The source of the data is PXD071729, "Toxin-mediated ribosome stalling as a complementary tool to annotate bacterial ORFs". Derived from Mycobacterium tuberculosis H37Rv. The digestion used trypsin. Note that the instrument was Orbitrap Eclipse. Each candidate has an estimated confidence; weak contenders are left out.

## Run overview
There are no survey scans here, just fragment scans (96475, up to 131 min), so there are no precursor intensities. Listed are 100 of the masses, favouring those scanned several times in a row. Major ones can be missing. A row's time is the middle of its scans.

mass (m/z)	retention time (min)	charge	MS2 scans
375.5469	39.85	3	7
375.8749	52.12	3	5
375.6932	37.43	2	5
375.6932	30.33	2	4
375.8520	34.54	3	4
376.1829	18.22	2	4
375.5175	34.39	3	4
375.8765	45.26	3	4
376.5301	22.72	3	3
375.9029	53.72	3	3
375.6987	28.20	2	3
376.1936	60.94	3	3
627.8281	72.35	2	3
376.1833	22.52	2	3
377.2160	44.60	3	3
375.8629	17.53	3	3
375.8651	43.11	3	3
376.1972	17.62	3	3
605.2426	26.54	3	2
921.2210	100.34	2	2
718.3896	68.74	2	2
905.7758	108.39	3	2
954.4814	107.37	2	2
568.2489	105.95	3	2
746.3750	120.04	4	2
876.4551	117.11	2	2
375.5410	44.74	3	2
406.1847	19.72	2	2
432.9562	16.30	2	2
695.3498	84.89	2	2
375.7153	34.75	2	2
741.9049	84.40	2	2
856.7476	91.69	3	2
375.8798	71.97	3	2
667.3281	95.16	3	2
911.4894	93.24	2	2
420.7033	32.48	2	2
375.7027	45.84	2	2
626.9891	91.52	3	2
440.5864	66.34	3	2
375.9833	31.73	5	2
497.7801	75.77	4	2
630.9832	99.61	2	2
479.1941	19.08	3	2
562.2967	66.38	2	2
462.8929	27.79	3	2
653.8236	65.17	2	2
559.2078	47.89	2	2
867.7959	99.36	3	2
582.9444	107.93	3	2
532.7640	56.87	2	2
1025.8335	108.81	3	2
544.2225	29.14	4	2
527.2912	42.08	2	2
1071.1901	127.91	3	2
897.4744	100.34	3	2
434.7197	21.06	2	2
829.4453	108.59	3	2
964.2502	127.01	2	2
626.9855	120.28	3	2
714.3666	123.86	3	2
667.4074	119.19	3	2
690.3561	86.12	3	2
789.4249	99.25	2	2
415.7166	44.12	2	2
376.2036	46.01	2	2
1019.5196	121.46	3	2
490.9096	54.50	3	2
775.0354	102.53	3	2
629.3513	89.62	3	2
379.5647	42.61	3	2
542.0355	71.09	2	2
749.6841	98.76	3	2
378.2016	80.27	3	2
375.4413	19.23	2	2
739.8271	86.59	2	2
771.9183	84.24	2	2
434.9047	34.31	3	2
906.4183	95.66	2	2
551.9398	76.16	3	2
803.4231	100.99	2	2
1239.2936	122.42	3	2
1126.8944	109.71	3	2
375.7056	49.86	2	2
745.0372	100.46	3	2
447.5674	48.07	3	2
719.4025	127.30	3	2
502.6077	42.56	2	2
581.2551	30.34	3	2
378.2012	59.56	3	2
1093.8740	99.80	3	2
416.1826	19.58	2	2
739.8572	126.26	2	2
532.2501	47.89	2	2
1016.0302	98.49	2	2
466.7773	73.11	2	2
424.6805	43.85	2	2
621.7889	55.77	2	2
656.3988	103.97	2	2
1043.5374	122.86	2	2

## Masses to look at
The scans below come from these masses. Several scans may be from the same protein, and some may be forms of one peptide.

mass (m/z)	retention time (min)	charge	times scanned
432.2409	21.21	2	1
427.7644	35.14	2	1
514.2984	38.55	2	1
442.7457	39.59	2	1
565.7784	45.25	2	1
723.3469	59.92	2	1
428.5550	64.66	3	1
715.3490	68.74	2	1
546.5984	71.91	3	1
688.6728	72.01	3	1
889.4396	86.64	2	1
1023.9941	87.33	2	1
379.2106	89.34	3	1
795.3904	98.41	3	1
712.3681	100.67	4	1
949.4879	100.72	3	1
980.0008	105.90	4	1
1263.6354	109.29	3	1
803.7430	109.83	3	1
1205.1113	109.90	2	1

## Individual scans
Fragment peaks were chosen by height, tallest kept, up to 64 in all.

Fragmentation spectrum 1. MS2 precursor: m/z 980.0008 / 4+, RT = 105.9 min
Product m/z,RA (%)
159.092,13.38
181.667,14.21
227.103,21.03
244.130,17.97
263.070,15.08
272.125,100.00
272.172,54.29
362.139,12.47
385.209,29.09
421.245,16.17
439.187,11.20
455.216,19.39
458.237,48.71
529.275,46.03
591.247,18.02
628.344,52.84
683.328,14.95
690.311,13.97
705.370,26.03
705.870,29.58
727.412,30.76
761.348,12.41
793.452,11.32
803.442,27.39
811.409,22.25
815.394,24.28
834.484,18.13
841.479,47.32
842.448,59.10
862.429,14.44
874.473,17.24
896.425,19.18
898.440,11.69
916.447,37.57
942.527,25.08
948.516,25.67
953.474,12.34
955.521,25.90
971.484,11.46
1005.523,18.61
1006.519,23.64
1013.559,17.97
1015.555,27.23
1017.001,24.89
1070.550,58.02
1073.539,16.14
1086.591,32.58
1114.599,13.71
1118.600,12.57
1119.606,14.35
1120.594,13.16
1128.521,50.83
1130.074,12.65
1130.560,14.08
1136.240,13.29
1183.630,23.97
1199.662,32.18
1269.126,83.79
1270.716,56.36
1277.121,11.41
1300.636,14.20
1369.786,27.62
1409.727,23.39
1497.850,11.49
Peak annotations:
- y8, 841.479
- y8^2, 421.245
- y9 +T, 942.527
- y10 +A, 1013.559
- y11 +T, 1114.599
- b8, 834.484
- b17^2, 896.425
- b19^2 +LQ, 1017.001
- b20^2 +L, 1073.539
- b21^2 +L, 1130.074
- y7-NH3, 727.412
- W immonium, 159.092
Possible identities:
1) KILADHGVPVEDADEDSLQLLGWTEATATPQVDAALK	0.90
From: Uncharacterized protein (Rv1894c, O07738)

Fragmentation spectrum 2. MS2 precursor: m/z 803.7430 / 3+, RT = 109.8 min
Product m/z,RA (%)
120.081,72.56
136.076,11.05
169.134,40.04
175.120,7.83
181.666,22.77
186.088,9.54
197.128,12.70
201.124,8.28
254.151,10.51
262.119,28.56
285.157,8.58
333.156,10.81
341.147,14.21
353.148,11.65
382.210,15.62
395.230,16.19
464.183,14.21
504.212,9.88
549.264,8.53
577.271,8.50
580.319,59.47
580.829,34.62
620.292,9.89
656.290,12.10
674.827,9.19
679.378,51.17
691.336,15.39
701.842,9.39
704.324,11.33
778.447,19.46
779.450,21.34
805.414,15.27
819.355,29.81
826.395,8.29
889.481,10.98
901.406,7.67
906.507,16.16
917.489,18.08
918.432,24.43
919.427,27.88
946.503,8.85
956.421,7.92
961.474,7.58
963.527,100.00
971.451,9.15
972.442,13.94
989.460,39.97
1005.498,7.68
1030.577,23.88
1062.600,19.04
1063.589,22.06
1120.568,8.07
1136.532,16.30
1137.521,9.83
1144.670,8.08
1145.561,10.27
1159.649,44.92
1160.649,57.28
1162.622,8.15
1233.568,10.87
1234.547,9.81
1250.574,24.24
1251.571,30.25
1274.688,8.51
Peak annotations:
- y3 +FTK, 395.230
- y5 +GQ, 580.319
- y6 +V, 679.378
- y7 +V, 778.447
- y8 +Q, 906.507
- y9 +G, 963.527
- y10 +V, 1062.600
- y11 +P, 1159.649
- b4, 504.212
- b6 +TV, 704.324
- b7 +D, 819.355
- b8 +V, 918.432
- b9 +A, 989.460
- b10 +F, 1136.532
- b11 +N, 1250.574
- y8-NH3, 889.481
- y9-NH3, 946.503
- b8-NH3, 901.406
- b9-H2O, 971.451
- b9-NH3, 972.442
- PV-CO internal, 169.134
- GQ internal, 186.088
- PV internal, 197.128
- TV internal, 201.124
- PVG internal, 254.151
- FN internal, 262.119
- VGQ internal, 285.157
- AFN internal, 333.156
- PNE internal, 341.147
- PVGQ internal, 382.210
- PNETVD internal, 656.290
- F immonium, 120.081
- Y immonium, 136.076
- y11+i, 1160.649
- b11+i, 1251.571
Possible identities:
1) YPNETVDVAFNPVGQVVGQFTK	0.99
From: Uncharacterized protein (Rv1894c, O07738)

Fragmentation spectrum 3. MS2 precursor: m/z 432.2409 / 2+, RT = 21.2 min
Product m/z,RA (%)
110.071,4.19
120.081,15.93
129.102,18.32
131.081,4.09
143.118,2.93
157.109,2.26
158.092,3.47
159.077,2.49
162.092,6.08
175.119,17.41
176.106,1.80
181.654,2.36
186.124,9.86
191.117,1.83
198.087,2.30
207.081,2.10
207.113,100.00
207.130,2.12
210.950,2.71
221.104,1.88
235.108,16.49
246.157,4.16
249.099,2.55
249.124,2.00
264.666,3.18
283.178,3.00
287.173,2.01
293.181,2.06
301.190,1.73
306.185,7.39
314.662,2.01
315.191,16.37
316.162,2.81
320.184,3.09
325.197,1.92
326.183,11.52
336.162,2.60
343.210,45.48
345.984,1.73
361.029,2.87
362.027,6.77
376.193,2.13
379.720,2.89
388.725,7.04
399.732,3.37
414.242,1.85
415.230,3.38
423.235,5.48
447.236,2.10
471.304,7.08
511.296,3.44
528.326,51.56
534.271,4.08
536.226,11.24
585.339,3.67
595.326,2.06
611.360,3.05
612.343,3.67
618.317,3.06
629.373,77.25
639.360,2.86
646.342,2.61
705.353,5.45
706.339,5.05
Peak annotations:
- y1 +R, 175.119
- y2 +A, 246.157
- y3 +P, 343.210
- y4 +K, 471.304
- y5 +G, 528.326
- y5^2, 264.666
- y6 +T, 629.373
- y6^2, 315.191
- y7^2 +F, 388.725
- b2 +SF, 235.108
- y1-H2O, 157.109
- y1-NH3, 158.092
- y3-H2O, 325.197
- y3-NH3, 326.183
- y5-NH3, 511.296
- y6-H2O, 611.360
- y6-NH3, 612.343
- y6-H2O^2, 306.185
- y7-H2O^2, 379.720
- a2, 207.113
- p-H2O^2, 423.235
- TG-CO internal, 131.081
- TG internal, 159.077
- GK internal, 186.124
- FT internal, 249.124
- GKP internal, 283.178
- TGK internal, 287.173
- F immonium, 120.081
Possible identities:
1) SFTGKPAR	0.99
From: Uncharacterized protein (Rv1894c, O07738)

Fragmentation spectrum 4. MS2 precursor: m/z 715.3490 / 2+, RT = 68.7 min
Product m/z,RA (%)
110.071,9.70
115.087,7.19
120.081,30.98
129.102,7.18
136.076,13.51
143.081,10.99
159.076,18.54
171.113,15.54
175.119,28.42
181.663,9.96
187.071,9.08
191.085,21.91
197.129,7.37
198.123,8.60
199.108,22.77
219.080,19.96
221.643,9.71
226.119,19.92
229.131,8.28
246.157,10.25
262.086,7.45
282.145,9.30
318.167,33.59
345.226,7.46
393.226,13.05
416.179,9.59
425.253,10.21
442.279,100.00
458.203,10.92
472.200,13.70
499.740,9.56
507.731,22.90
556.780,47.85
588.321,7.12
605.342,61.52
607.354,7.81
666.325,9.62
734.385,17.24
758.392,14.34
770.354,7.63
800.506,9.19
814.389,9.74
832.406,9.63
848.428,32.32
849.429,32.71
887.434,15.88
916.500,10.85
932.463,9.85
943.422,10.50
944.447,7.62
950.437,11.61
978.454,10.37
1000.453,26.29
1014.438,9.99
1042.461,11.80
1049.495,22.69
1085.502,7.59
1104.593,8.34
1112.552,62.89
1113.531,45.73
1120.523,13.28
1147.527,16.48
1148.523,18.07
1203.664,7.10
Peak annotations:
- y1 +R, 175.119
- y2 +A, 246.157
- y3 +F, 393.226
- y6 +HLD, 758.392
- y7 +E, 887.434
- y9 +PQ, 1112.552
- y9^2, 556.780
- b2 +SM, 219.080
- y2-NH3, 229.131
- y8-NH3^2, 499.740
- a2, 191.085
- H immonium, 110.071
- F immonium, 120.081
Possible identities:
1) SMVPQEHLDFAR	0.99
From: Uncharacterized protein (Rv1894c, O07738)
Likely co-fragmented peptide: DATQIHGGYGFM[Oxidation]NEYPVAR (3+, m/z 714.66): b2 187.071, y3 345.226, b4 416.179, y4 442.279, y5 605.342, b6 666.325, y6 734.385, y7 848.428, b10 1000.453

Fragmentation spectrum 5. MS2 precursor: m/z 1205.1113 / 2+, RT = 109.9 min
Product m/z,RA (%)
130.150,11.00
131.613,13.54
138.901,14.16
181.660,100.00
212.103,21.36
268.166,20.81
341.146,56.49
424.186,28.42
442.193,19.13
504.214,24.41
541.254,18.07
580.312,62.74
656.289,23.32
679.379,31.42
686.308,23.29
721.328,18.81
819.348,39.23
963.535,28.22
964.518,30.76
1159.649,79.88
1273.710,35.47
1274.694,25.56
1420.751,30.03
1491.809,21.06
The same neutral mass as scan 2, at another charge and at about the same time. Recurring here: that scan's b4, b7, y5, y6, y9 and y11.
Peak annotations:
- y5, 580.312
- y6 +V, 679.379
- y9 +GQV, 963.535
- y11 +PV, 1159.649
- y12 +N, 1273.710
- y13 +F, 1420.751
- y14 +A, 1491.809
- b4, 504.214
- b7 +TVD, 819.348
- b6-H2O, 686.308
- PN internal, 212.103
- PNE internal, 341.146
- PNET internal, 442.193
- PNETVD internal, 656.289
Possible identities:
1) YPNETVDVAFNPVGQVVGQFTK	0.90
From: Uncharacterized protein (Rv1894c, O07738)

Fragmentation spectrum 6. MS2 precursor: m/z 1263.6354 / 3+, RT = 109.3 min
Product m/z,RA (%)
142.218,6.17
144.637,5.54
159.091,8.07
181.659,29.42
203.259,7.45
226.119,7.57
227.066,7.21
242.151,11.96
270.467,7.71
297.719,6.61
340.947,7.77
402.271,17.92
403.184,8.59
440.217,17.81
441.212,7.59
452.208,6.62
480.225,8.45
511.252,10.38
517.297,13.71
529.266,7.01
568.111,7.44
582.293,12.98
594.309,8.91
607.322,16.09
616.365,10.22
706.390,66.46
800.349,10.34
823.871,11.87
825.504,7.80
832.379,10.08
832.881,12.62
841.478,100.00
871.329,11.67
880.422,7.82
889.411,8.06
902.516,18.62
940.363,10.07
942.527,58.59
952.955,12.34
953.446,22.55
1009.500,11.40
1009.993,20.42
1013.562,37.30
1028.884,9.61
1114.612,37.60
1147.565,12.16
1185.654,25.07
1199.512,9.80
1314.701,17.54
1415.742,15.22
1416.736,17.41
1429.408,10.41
Relative to scan 1, this peptide measures about 128.09 Da lighter. Recurring here: scan 1's y8, y9, y10 and y11. Moved by the same mass, divided by the ion's charge: that scan's b8 to 706.390 (b7 here), b17^2 to 832.379 (b16^2 here), b19^2 to 952.955 (b18^2 here), b20^2 to 1009.500 (b19^2 here).
Peak annotations:
- y4, 402.271
- y5 +D, 517.297
- y6 +V, 616.365
- y8 +PQ, 841.478
- y9 +T, 942.527
- y10 +A, 1013.562
- y11 +T, 1114.612
- y12 +A, 1185.654
- y13 +E, 1314.701
- y14 +T, 1415.742
- b6, 607.322
- b7 +V, 706.390
- b9 +PV, 902.516
- b16^2, 832.379
- b18^2 +LQ, 952.955
- b19^2 +L, 1009.500
- PQ internal, 226.119
- LQ internal, 242.151
- TEAT internal, 403.184
- PQVD internal, 440.217
- PQVDA internal, 511.252
- PQVDAA internal, 582.293
- W immonium, 159.091
- b16^2+i, 832.881
- b19^2+i, 1009.993
- y14+i, 1416.736
Possible identities:
1) ILADHGVPVEDADEDSLQLLGWTEATATPQVDAALK	0.90
From: Uncharacterized protein (Rv1894c, O07738)

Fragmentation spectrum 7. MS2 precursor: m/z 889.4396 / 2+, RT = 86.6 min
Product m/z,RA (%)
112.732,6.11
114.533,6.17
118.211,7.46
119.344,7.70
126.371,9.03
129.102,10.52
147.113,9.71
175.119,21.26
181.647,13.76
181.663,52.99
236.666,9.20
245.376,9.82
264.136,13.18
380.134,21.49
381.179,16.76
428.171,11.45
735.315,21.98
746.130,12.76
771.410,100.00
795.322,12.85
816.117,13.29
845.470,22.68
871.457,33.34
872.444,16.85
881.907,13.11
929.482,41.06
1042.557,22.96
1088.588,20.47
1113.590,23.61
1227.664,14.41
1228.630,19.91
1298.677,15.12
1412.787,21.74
Peak annotations:
- y1 +K, 147.113
- y7, 771.410
- y8 +T, 872.444
- y9 +G, 929.482
- y10 +L, 1042.557
- y11 +A, 1113.590
- y12 +N, 1227.664
- y13 +A, 1298.677
- b3 +MTM[Oxidation], 380.134
- b7, 735.315
- y1-H2O, 129.102
- PPAD internal, 381.179
Possible identities:
1) MTM[Oxidation]VANALGTPPADMIK as its M+1 isotope	0.65
2) M[Oxidation]TMVANALGTPPADMIK as its M+1 isotope	0.35
The doubt is over which residue is modified.
From: Uncharacterized protein (Rv1894c, O07738)

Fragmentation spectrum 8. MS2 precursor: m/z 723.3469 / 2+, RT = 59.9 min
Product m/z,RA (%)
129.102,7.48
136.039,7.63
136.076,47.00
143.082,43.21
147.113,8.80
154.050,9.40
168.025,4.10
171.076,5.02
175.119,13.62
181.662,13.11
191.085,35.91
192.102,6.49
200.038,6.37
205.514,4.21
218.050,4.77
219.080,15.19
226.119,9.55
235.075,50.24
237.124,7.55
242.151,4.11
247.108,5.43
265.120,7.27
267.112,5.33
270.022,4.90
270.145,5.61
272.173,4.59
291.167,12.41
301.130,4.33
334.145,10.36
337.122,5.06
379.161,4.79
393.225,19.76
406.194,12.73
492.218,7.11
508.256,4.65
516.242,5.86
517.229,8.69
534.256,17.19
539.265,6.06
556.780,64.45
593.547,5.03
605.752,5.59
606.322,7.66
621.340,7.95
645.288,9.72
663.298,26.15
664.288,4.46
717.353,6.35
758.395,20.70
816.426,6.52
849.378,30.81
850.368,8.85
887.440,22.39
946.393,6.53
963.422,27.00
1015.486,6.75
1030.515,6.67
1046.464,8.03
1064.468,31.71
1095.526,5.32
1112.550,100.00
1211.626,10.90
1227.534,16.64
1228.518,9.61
Against scan 4, the neutral mass is about 16.00 Da heavier. Recurring here: that scan's y1, y3, y6, y7, y9 and y9^2. Shifted by that mass: scan 4's b2 to 235.075.
Peak annotations:
- y1 +R, 175.119
- y3 +FA, 393.225
- y4 +D, 508.256
- y5 +L, 621.340
- y6 +H, 758.395
- y7 +E, 887.440
- y8 +Q, 1015.486
- y9 +P, 1112.550
- y9^2, 556.780
- y10 +V, 1211.626
- y10^2, 606.322
- b2 +SM[Oxidation], 235.075
- b3 +V, 334.145
- y9-NH3, 1095.526
- b2-CH4SO, 171.076
- b3-CH4SO, 270.145
- PQEH internal, 492.218
Possible identities:
1) SM[Oxidation]VPQEHLDFAR	0.99
From: Uncharacterized protein (Rv1894c, O07738)

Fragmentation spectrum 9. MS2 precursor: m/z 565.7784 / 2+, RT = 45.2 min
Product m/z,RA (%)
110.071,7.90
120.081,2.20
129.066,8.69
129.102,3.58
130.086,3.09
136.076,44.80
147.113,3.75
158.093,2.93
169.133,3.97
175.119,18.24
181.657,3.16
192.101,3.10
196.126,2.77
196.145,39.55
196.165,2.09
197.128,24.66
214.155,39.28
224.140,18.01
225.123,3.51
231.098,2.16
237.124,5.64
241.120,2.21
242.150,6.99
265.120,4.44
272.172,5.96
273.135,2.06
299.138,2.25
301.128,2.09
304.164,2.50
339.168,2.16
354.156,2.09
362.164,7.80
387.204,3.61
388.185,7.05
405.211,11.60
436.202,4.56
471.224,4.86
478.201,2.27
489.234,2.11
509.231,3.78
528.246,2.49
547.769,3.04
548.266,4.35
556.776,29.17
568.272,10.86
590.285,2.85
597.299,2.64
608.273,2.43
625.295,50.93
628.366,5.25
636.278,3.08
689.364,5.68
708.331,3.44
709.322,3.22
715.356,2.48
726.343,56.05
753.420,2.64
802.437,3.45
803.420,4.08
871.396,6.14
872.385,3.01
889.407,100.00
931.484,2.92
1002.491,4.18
Peak annotations:
- y1 +R, 175.119
- y2 +E, 304.164
- y4 +YT, 568.272
- y5 +G, 625.295
- y7 +YT, 889.407
- y8 +I, 1002.491
- b2 +QI, 242.150
- b3 +Y, 405.211
- b6 +TGY, 726.343
- y1-NH3, 158.093
- y5-NH3, 608.273
- y7-H2O, 871.396
- y7-NH3, 872.385
- y7-H2O^2, 436.202
- b2-H2O, 224.140
- b2-NH3, 225.123
- b3-H2O, 387.204
- b3-NH3, 388.185
- b4-NH3, 489.234
- b6-H2O, 708.331
- b6-NH3, 709.322
- a2, 214.155
- p-H2O^2, 556.776
- TE internal, 231.098
- YT-CO internal, 237.124
- YT internal, 265.120
- Y immonium, 136.076
Possible identities:
1) QIYTGYTER	0.99
From: Citrate synthase 1 (gltA2, P9WPD5)

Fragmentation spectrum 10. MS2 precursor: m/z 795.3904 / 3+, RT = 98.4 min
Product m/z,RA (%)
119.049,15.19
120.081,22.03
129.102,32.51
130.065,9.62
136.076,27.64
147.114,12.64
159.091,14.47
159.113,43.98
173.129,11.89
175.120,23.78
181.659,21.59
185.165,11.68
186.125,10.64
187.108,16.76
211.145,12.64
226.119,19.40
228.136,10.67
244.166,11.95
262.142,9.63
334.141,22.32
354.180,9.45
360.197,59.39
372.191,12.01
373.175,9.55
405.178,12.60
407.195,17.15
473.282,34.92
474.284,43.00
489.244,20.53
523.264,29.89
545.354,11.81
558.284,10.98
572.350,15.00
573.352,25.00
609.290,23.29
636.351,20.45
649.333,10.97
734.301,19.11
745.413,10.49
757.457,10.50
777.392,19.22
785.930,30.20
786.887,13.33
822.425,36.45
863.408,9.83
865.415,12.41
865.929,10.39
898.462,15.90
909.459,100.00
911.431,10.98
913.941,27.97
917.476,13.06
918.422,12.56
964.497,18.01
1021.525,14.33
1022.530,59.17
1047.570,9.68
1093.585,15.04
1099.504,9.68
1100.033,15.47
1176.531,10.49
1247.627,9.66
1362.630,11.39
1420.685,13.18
Peak annotations:
- y1 +R, 175.120
- y4 +GGA, 360.197
- y5 +Y, 523.264
- y6 +L, 636.351
- y7 +W, 822.425
- y8 +S, 909.459
- y9 +I, 1022.530
- y10 +A, 1093.585
- y13 +PDD, 1420.685
- y16^2 +PPD, 865.415
- y17^2 +P, 913.941
- b2 +SV, 187.108
- b4 +EG, 373.175
- b6 +GK, 558.284
- b12, 1176.531
- b14 +DA, 1362.630
- a2, 159.113
- GK internal, 186.125
- EGGK internal, 372.191
- PPPD internal, 407.195
- Y immonium, 136.076
- W immonium, 159.091
Possible identities:
1) SVEGGKPPPDPDDAISWLYGGAR	0.99
From: Conserved protein (Rv0332, O07256)

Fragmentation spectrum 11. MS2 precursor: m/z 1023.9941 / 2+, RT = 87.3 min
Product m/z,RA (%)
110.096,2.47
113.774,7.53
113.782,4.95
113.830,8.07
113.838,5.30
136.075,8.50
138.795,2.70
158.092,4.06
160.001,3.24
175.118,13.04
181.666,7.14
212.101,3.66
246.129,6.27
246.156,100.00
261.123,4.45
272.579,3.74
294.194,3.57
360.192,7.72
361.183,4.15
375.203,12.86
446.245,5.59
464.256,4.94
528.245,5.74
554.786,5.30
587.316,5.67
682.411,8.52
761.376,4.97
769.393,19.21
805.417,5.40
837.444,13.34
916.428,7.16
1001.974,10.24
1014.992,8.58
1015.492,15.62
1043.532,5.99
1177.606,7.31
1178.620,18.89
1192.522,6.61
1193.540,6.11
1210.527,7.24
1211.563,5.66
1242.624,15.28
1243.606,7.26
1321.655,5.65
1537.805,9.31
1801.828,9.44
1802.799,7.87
Peak annotations:
- y1 +R, 175.118
- y2 +A, 246.156
- y3 +D, 361.183
- y7, 837.444
- y9^2 +RD, 554.786
- b10, 1210.527
- b15, 1801.828
- y1-NH3, 158.092
- b5-H2O, 528.245
- b10-H2O, 1192.522
- a3, 360.192
- p-H2O^2, 1014.992
- Y immonium, 136.075
- p-H2O^2+i, 1015.492
Possible identities:
1) [Gln->pyro-Glu]-QIYTGYTERDYVTIDAR	0.90
From: Citrate synthase 1 (gltA2, P9WPD5)

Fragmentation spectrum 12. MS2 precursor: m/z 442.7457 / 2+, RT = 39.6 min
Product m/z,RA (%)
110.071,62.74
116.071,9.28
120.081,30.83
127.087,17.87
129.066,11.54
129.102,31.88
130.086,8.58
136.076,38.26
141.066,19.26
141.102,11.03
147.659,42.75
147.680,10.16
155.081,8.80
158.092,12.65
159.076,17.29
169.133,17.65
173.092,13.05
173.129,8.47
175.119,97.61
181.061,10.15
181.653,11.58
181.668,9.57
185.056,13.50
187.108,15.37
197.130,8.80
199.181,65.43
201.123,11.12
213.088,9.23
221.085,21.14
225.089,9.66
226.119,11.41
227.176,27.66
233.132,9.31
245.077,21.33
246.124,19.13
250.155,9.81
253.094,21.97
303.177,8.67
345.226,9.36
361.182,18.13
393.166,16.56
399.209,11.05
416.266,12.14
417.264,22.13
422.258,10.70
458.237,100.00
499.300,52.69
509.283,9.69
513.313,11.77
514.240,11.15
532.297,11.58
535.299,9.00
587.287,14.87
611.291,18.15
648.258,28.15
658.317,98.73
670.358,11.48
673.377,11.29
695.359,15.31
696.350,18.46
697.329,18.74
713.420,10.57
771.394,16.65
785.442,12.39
Peak annotations:
- y1 +R, 175.119
- y3 +GE, 361.182
- y4 +P, 458.237
- y6 +AE, 658.317
- y7 +L, 771.394
- b2 +LL, 227.176
- y1-NH3, 158.092
- a2, 199.181
Possible identities:
1) LLAEPGER	0.99
From: Uncharacterized protein Rv2047c (Rv2047c, P9WIH5)

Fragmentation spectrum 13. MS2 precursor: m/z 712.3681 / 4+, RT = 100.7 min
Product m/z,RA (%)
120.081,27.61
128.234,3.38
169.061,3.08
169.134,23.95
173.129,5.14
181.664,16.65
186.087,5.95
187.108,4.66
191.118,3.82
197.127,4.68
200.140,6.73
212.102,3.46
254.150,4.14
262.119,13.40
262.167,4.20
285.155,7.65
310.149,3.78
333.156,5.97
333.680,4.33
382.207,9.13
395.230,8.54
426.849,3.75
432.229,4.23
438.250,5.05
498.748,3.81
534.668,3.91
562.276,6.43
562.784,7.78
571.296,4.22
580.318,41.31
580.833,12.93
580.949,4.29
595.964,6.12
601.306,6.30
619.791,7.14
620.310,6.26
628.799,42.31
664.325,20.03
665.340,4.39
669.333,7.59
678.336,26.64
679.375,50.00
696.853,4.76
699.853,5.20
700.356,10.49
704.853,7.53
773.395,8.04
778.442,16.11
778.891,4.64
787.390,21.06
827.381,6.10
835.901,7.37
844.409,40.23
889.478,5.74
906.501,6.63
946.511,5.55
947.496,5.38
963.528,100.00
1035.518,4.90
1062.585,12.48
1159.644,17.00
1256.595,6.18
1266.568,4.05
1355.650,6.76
Relative to scan 5, this peptide measures about 437.24 Da heavier. Shared peaks include scan 5's y5, y6, y9 and y11. Shifted by that mass: scan 5's b7 to 1256.595 (b11 here).
Peak annotations:
- y3 +FTK, 395.230
- y5 +GQ, 580.318
- y6 +V, 679.375
- y7 +V, 778.442
- y8 +Q, 906.501
- y9 +G, 963.528
- y10 +V, 1062.585
- y11 +P, 1159.644
- b3 +ATH, 310.149
- b4 +K, 438.250
- b5 +Y, 601.306
- b10^2, 571.296
- b11 +D, 1256.595
- b11^2, 628.799
- b12 +V, 1355.650
- b12^2, 678.336
- b14^2 +AF, 787.390
- b15^2 +N, 844.409
- y8-NH3, 889.478
- y9-NH3, 946.511
- b10-H2O^2, 562.276
- b11-H2O^2, 619.791
- b12-H2O^2, 669.333
- b13-H2O^2, 704.853
- b15-NH3^2, 835.901
- PV-CO internal, 169.134
- GQ internal, 186.087
- PV internal, 197.127
- PN internal, 212.102
- PVG internal, 254.150
- FN internal, 262.119
- VGQ internal, 285.155
- AFN internal, 333.156
- PVGQ internal, 382.207
- F immonium, 120.081
Possible identities:
1) ATHKYPNETVDVAFNPVGQVVGQFTK	0.99
From: Uncharacterized protein (Rv1894c, O07738)

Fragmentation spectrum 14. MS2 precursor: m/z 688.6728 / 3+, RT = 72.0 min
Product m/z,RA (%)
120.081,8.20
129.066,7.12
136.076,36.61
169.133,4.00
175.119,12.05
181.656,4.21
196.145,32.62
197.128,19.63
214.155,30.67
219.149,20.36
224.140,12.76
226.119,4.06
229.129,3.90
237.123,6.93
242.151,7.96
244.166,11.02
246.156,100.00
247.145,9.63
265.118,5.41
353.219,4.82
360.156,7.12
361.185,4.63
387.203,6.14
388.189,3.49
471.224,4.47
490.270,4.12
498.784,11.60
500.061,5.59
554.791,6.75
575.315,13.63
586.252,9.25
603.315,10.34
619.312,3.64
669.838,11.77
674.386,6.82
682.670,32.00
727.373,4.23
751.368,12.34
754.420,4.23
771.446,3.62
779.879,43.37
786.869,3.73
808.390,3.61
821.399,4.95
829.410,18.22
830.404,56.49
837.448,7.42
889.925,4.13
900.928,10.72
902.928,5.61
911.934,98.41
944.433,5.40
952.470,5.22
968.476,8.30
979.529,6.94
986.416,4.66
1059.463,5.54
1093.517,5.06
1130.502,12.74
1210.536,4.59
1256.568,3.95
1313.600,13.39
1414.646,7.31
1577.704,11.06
Compared with scan 11, the neutral mass is about 17.02 Da heavier. The peaks in common include that scan's y1, y2, y3, y7 and y9^2.
Peak annotations:
- y1 +R, 175.119
- y2 +A, 246.156
- y3 +D, 361.185
- y5 +TI, 575.315
- y6 +V, 674.386
- y7 +Y, 837.448
- y8 +D, 952.470
- y9^2 +R, 554.791
- y10^2 +E, 619.312
- y11^2 +T, 669.838
- y12^2 +Y, 751.368
- y13^2 +G, 779.879
- y14^2 +T, 830.404
- y15^2 +Y, 911.934
- y16^2 +I, 968.476
- b2 +QI, 242.151
- y2-NH3, 229.129
- y14-H2O^2, 821.399
- y15-H2O^2, 902.928
- b2-H2O, 224.140
- b3-H2O, 387.203
- b3-NH3, 388.189
- b10-NH3, 1210.536
- b13-H2O^2, 786.869
- b15-H2O^2, 900.928
- a2, 214.155
- p-H2O^3, 682.670
- YT-CO internal, 237.123
- YT internal, 265.118
- Y immonium, 136.076
Possible identities:
1) QIYTGYTERDYVTIDAR	0.99
From: Citrate synthase 1 (gltA2, P9WPD5)
Likely co-fragmented peptide: VFADDPEPFDPK (2+, m/z 688.82): y2 244.166, b2 247.145, y5 603.315, y7 829.410, y8 944.433, y9 1059.463, y10 1130.502

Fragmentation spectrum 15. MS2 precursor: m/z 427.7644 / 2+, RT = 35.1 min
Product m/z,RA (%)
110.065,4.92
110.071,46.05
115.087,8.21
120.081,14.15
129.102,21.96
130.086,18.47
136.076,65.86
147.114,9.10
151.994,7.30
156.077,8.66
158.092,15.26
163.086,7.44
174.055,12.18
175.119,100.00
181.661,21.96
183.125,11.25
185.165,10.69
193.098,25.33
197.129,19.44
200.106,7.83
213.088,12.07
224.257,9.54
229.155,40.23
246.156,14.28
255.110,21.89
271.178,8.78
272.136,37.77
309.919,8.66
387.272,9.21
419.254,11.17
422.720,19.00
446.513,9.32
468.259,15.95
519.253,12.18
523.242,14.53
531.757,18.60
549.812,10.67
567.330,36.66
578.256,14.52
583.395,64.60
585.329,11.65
Peak annotations:
- y1 +R, 175.119
- y3 +VI, 387.272
- y5 +PV, 583.395
- b2 +RD, 272.136
- b4 +PV, 468.259
- b5 +V, 567.330
- y1-NH3, 158.092
- y2-NH3, 271.178
- b2-NH3, 255.110
- p-NH3^2, 419.254
Possible identities:
1) RDPVVIR	0.85
From: Uncharacterized protein Rv2047c (Rv2047c, P9WIH5)

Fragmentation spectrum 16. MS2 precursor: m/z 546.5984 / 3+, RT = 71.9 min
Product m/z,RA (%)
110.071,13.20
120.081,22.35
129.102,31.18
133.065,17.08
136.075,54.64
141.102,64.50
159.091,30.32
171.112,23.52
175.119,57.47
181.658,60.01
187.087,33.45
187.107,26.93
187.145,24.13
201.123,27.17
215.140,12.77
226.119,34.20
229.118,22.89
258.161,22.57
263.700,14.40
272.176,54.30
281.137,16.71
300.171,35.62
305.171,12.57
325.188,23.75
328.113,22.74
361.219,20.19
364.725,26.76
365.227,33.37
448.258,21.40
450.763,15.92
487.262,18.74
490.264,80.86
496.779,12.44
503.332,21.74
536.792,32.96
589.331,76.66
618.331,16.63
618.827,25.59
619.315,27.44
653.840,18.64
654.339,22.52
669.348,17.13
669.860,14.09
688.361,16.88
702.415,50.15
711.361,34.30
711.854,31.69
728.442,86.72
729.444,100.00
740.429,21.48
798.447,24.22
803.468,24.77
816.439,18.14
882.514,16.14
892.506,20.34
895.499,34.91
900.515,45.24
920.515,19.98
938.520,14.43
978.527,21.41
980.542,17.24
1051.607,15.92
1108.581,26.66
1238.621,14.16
Peak annotations:
- y1 +R, 175.119
- y5, 688.361
- y8^2 +ADV, 487.262
- y9^2 +V, 536.792
- y10^2 +Y, 618.331
- y11^2 +A, 653.840
- y12^2 +D, 711.361
- Y immonium, 136.075
- y11^2+i, 654.339
Possible identities:
1) DTDAYVADVDRLER	0.90
From: Uncharacterized protein Rv2047c (Rv2047c, P9WIH5)
Likely co-fragmented peptide: KVPQVSTPTLVEVSR (3+, m/z 547.32): y3 361.219, y4 490.264, y5 589.331, y6 702.415, b7 740.429, y7 803.468, y8 900.515

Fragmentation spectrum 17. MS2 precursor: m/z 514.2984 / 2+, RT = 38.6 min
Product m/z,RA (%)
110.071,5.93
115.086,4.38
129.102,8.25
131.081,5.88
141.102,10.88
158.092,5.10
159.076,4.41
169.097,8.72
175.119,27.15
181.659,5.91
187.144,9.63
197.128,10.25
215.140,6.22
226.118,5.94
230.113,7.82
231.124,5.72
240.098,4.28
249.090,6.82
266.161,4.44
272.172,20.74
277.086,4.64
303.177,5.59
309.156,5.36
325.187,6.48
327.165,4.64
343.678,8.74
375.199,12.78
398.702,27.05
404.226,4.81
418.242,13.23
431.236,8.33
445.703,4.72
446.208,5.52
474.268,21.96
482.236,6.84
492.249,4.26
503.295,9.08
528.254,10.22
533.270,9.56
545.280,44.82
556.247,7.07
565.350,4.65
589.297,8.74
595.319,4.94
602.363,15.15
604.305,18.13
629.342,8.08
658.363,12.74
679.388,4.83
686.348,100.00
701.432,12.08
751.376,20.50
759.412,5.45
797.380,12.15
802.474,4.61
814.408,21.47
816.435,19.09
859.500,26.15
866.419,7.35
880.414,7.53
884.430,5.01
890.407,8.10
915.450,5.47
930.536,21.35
Peak annotations:
- y1 +R, 175.119
- y4 +AGT, 404.226
- y5 +V, 503.295
- y6 +V, 602.363
- y7 +V, 701.432
- y8 +T, 802.474
- y9 +G, 859.500
- y10 +A, 930.536
- b2 +PA, 169.097
- b3 +G, 226.118
- b4 +T, 327.165
- y1-NH3, 158.092
- b4-H2O, 309.156
- a2, 141.102
- AGT internal, 230.113
Possible identities:
1) PAGTVVVAGTR	0.99
From: Probable alcohol dehydrogenase adh (adh, P9WQC3)

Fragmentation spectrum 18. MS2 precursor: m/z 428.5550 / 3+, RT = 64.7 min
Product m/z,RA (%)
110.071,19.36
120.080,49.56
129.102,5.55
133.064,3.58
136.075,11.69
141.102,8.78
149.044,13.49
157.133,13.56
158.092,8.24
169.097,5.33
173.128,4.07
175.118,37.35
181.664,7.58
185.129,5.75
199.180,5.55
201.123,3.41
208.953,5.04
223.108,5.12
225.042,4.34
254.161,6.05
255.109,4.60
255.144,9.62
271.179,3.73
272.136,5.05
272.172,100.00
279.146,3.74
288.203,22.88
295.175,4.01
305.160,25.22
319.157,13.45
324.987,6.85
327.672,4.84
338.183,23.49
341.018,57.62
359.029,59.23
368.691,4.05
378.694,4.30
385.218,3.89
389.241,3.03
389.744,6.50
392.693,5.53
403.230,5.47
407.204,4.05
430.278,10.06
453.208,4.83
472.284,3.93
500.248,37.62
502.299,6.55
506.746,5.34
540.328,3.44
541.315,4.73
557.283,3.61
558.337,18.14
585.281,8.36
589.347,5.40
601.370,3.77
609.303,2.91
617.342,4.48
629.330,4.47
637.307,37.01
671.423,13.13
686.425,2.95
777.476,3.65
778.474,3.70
Peak annotations:
- y1 +R, 175.118
- y2 +P, 272.172
- b2 +DR, 272.136
- b3 +L, 385.218
- b4 +D, 500.248
- b5 +H, 637.307
- b5^2, 319.157
- b6^2 +F, 392.693
- b8^2 +LD, 506.746
- y1-NH3, 158.092
- y2-H2O, 254.161
- y2-NH3, 255.144
- b2-NH3, 255.109
- H immonium, 110.071
- F immonium, 120.080
Possible identities:
1) DRLDHFLDPR	0.99
From: Conserved protein (Rv0332, O07256)
Likely co-fragmented peptide: GVHAGYPVVDIR (3+, m/z 428.24): y2 288.203, y3 403.230, y4 502.299, b6 585.281, y5 601.370

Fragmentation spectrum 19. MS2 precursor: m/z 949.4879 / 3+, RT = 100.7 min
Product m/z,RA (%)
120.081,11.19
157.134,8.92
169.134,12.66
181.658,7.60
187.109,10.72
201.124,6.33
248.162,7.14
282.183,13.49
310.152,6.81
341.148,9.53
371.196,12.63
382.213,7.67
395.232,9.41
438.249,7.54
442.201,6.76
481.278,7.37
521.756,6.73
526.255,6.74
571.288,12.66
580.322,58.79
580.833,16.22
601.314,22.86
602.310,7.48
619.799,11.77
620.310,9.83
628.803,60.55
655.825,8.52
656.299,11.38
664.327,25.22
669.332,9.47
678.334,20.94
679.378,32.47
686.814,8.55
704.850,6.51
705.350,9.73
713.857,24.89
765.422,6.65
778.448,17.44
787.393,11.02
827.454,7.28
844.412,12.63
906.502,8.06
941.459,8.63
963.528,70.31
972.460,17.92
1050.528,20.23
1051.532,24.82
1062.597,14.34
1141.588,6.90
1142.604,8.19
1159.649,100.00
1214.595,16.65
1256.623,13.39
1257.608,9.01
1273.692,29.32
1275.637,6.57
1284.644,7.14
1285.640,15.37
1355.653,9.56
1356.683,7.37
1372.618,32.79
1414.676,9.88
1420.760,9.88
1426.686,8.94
The same neutral mass as scan 13, in a different charge state and at about the same time. Recurring here: scan 13's b15^2, y3, y6, y7, y8, y9, y10 and y11.
Peak annotations:
- y2 +TK, 248.162
- y3 +F, 395.232
- y6 +VGQ, 679.378
- y7 +V, 778.448
- y8 +Q, 906.502
- y9 +G, 963.528
- y10 +V, 1062.597
- y11 +P, 1159.649
- y11^2, 580.322
- y12 +N, 1273.692
- y13 +F, 1420.760
- b3 +ATH, 310.152
- b4 +K, 438.249
- b5 +Y, 601.314
- b8 +PNE, 941.459
- b9^2 +T, 521.756
- b10^2 +V, 571.288
- b11^2 +D, 628.803
- b12 +V, 1355.653
- b12^2, 678.334
- b13 +A, 1426.686
- b13^2, 713.857
- b14^2 +F, 787.393
- b15^2 +N, 844.412
- y11-NH3, 1142.604
- b11-H2O^2, 619.799
- b12-H2O^2, 669.332
- b13-H2O^2, 704.850
- b13-NH3^2, 705.350
- TV internal, 201.124
- PNE internal, 341.148
- PVGQV internal, 481.278
- F immonium, 120.081
Possible identities:
1) ATHKYPNETVDVAFNPVGQVVGQFTK	0.99
From: Uncharacterized protein (Rv1894c, O07738)

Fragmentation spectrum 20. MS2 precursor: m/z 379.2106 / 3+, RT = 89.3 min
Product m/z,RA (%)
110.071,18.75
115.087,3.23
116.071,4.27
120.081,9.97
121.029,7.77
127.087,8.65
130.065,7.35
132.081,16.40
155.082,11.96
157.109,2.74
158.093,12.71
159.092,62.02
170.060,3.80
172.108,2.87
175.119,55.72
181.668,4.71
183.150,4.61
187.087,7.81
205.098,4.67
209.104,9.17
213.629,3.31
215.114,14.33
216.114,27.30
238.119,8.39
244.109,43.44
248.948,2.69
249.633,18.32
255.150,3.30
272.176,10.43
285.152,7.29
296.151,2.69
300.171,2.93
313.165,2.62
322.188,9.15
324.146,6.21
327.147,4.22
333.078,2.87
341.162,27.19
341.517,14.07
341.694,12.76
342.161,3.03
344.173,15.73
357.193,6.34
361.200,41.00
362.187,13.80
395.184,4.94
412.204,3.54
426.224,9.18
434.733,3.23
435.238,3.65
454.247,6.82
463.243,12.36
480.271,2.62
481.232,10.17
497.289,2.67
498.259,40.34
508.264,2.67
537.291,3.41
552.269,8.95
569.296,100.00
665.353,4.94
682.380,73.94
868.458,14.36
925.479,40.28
Peak annotations:
- y1 +R, 175.119
- y2 +W, 361.200
- y3 +H, 498.259
- y3^2, 249.633
- y4 +A, 569.296
- y4^2, 285.152
- y5 +I, 682.380
- y5^2, 341.694
- y6 +W, 868.458
- y6^2, 434.733
- y7 +G, 925.479
- y7^2, 463.243
- y8^3 +P, 341.517
- b4, 454.247
- y1-H2O, 157.109
- y1-NH3, 158.093
- y2-NH3, 344.173
- y3-NH3, 481.232
- y4-NH3, 552.269
- y5-NH3, 665.353
- y6-NH3^2, 426.224
- a2, 183.150
- PG-CO internal, 127.087
- PG internal, 155.082
- AH internal, 209.104
- GW-CO internal, 216.114
- GW internal, 244.109
- WI-CO internal, 272.176
- HW-CO internal, 296.151
- WI internal, 300.171
- IAH internal, 322.188
- HW internal, 324.146
- PGW internal, 341.162
- GWI internal, 357.193
- AHW internal, 395.184
- WIAH internal, 508.264
- H immonium, 110.071
- W immonium, 159.092
Possible identities:
1) LPGWIAHWR	0.99
From: Citrate synthase 1 (gltA2, P9WPD5)

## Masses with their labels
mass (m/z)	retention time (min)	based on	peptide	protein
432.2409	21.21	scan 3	SFTGKPAR	Uncharacterized protein (O07738)
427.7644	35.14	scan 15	RDPVVIR	Rv2047c
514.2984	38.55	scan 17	PAGTVVVAGTR	adh
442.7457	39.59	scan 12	LLAEPGER	Rv2047c
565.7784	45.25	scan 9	QIYTGYTER	gltA2
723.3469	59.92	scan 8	SM[Oxidation]VPQEHLDFAR	Uncharacterized protein (O07738)
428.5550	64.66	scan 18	DRLDHFLDPR	Conserved protein (O07256)
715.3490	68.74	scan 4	SMVPQEHLDFAR	Uncharacterized protein (O07738)
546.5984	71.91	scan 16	DTDAYVADVDRLER	Rv2047c
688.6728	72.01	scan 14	QIYTGYTERDYVTIDAR	gltA2
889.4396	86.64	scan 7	MTM[Oxidation]VANALGTPPADMIK as its M+1 isotope (site uncertain)	Uncharacterized protein (O07738)
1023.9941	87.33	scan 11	[Gln->pyro-Glu]-QIYTGYTERDYVTIDAR	gltA2
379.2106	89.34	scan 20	LPGWIAHWR	gltA2
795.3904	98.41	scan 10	SVEGGKPPPDPDDAISWLYGGAR	Conserved protein (O07256)
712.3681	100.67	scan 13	ATHKYPNETVDVAFNPVGQVVGQFTK	Uncharacterized protein (O07738)
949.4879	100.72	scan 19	ATHKYPNETVDVAFNPVGQVVGQFTK	Uncharacterized protein (O07738)
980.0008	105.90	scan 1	KILADHGVPVEDADEDSLQLLGWTEATATPQVDAALK	Uncharacterized protein (O07738)
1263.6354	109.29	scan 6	ILADHGVPVEDADEDSLQLLGWTEATATPQVDAALK	Uncharacterized protein (O07738)
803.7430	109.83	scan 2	YPNETVDVAFNPVGQVVGQFTK	Uncharacterized protein (O07738)
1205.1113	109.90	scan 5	YPNETVDVAFNPVGQVVGQFTK	Uncharacterized protein (O07738)

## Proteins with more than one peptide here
- Scans 1, 2, 3, 4, 5, 6, 7, 8, 13 and 19: 7 peptides of Uncharacterized protein (Rv1894c, O07738). These scans cover residues 91-139, 143-159, 279-286 and 320-345 of its 376 residues.
- Scans 9, 11, 14 and 20: 3 peptides of Citrate synthase 1 (gltA2, P9WPD5). These scans cover residues 392-400 and 415-431 of its 431 residues.
- Scans 10 and 18: 2 peptides of Conserved protein (Rv0332, O07256). These scans cover residues 65-97 of its 261 residues.
- Scans 12, 15 and 16: 3 peptides of Uncharacterized protein Rv2047c (Rv2047c, P9WIH5). These scans cover residues 451-464 and 544-558 of its 854 residues.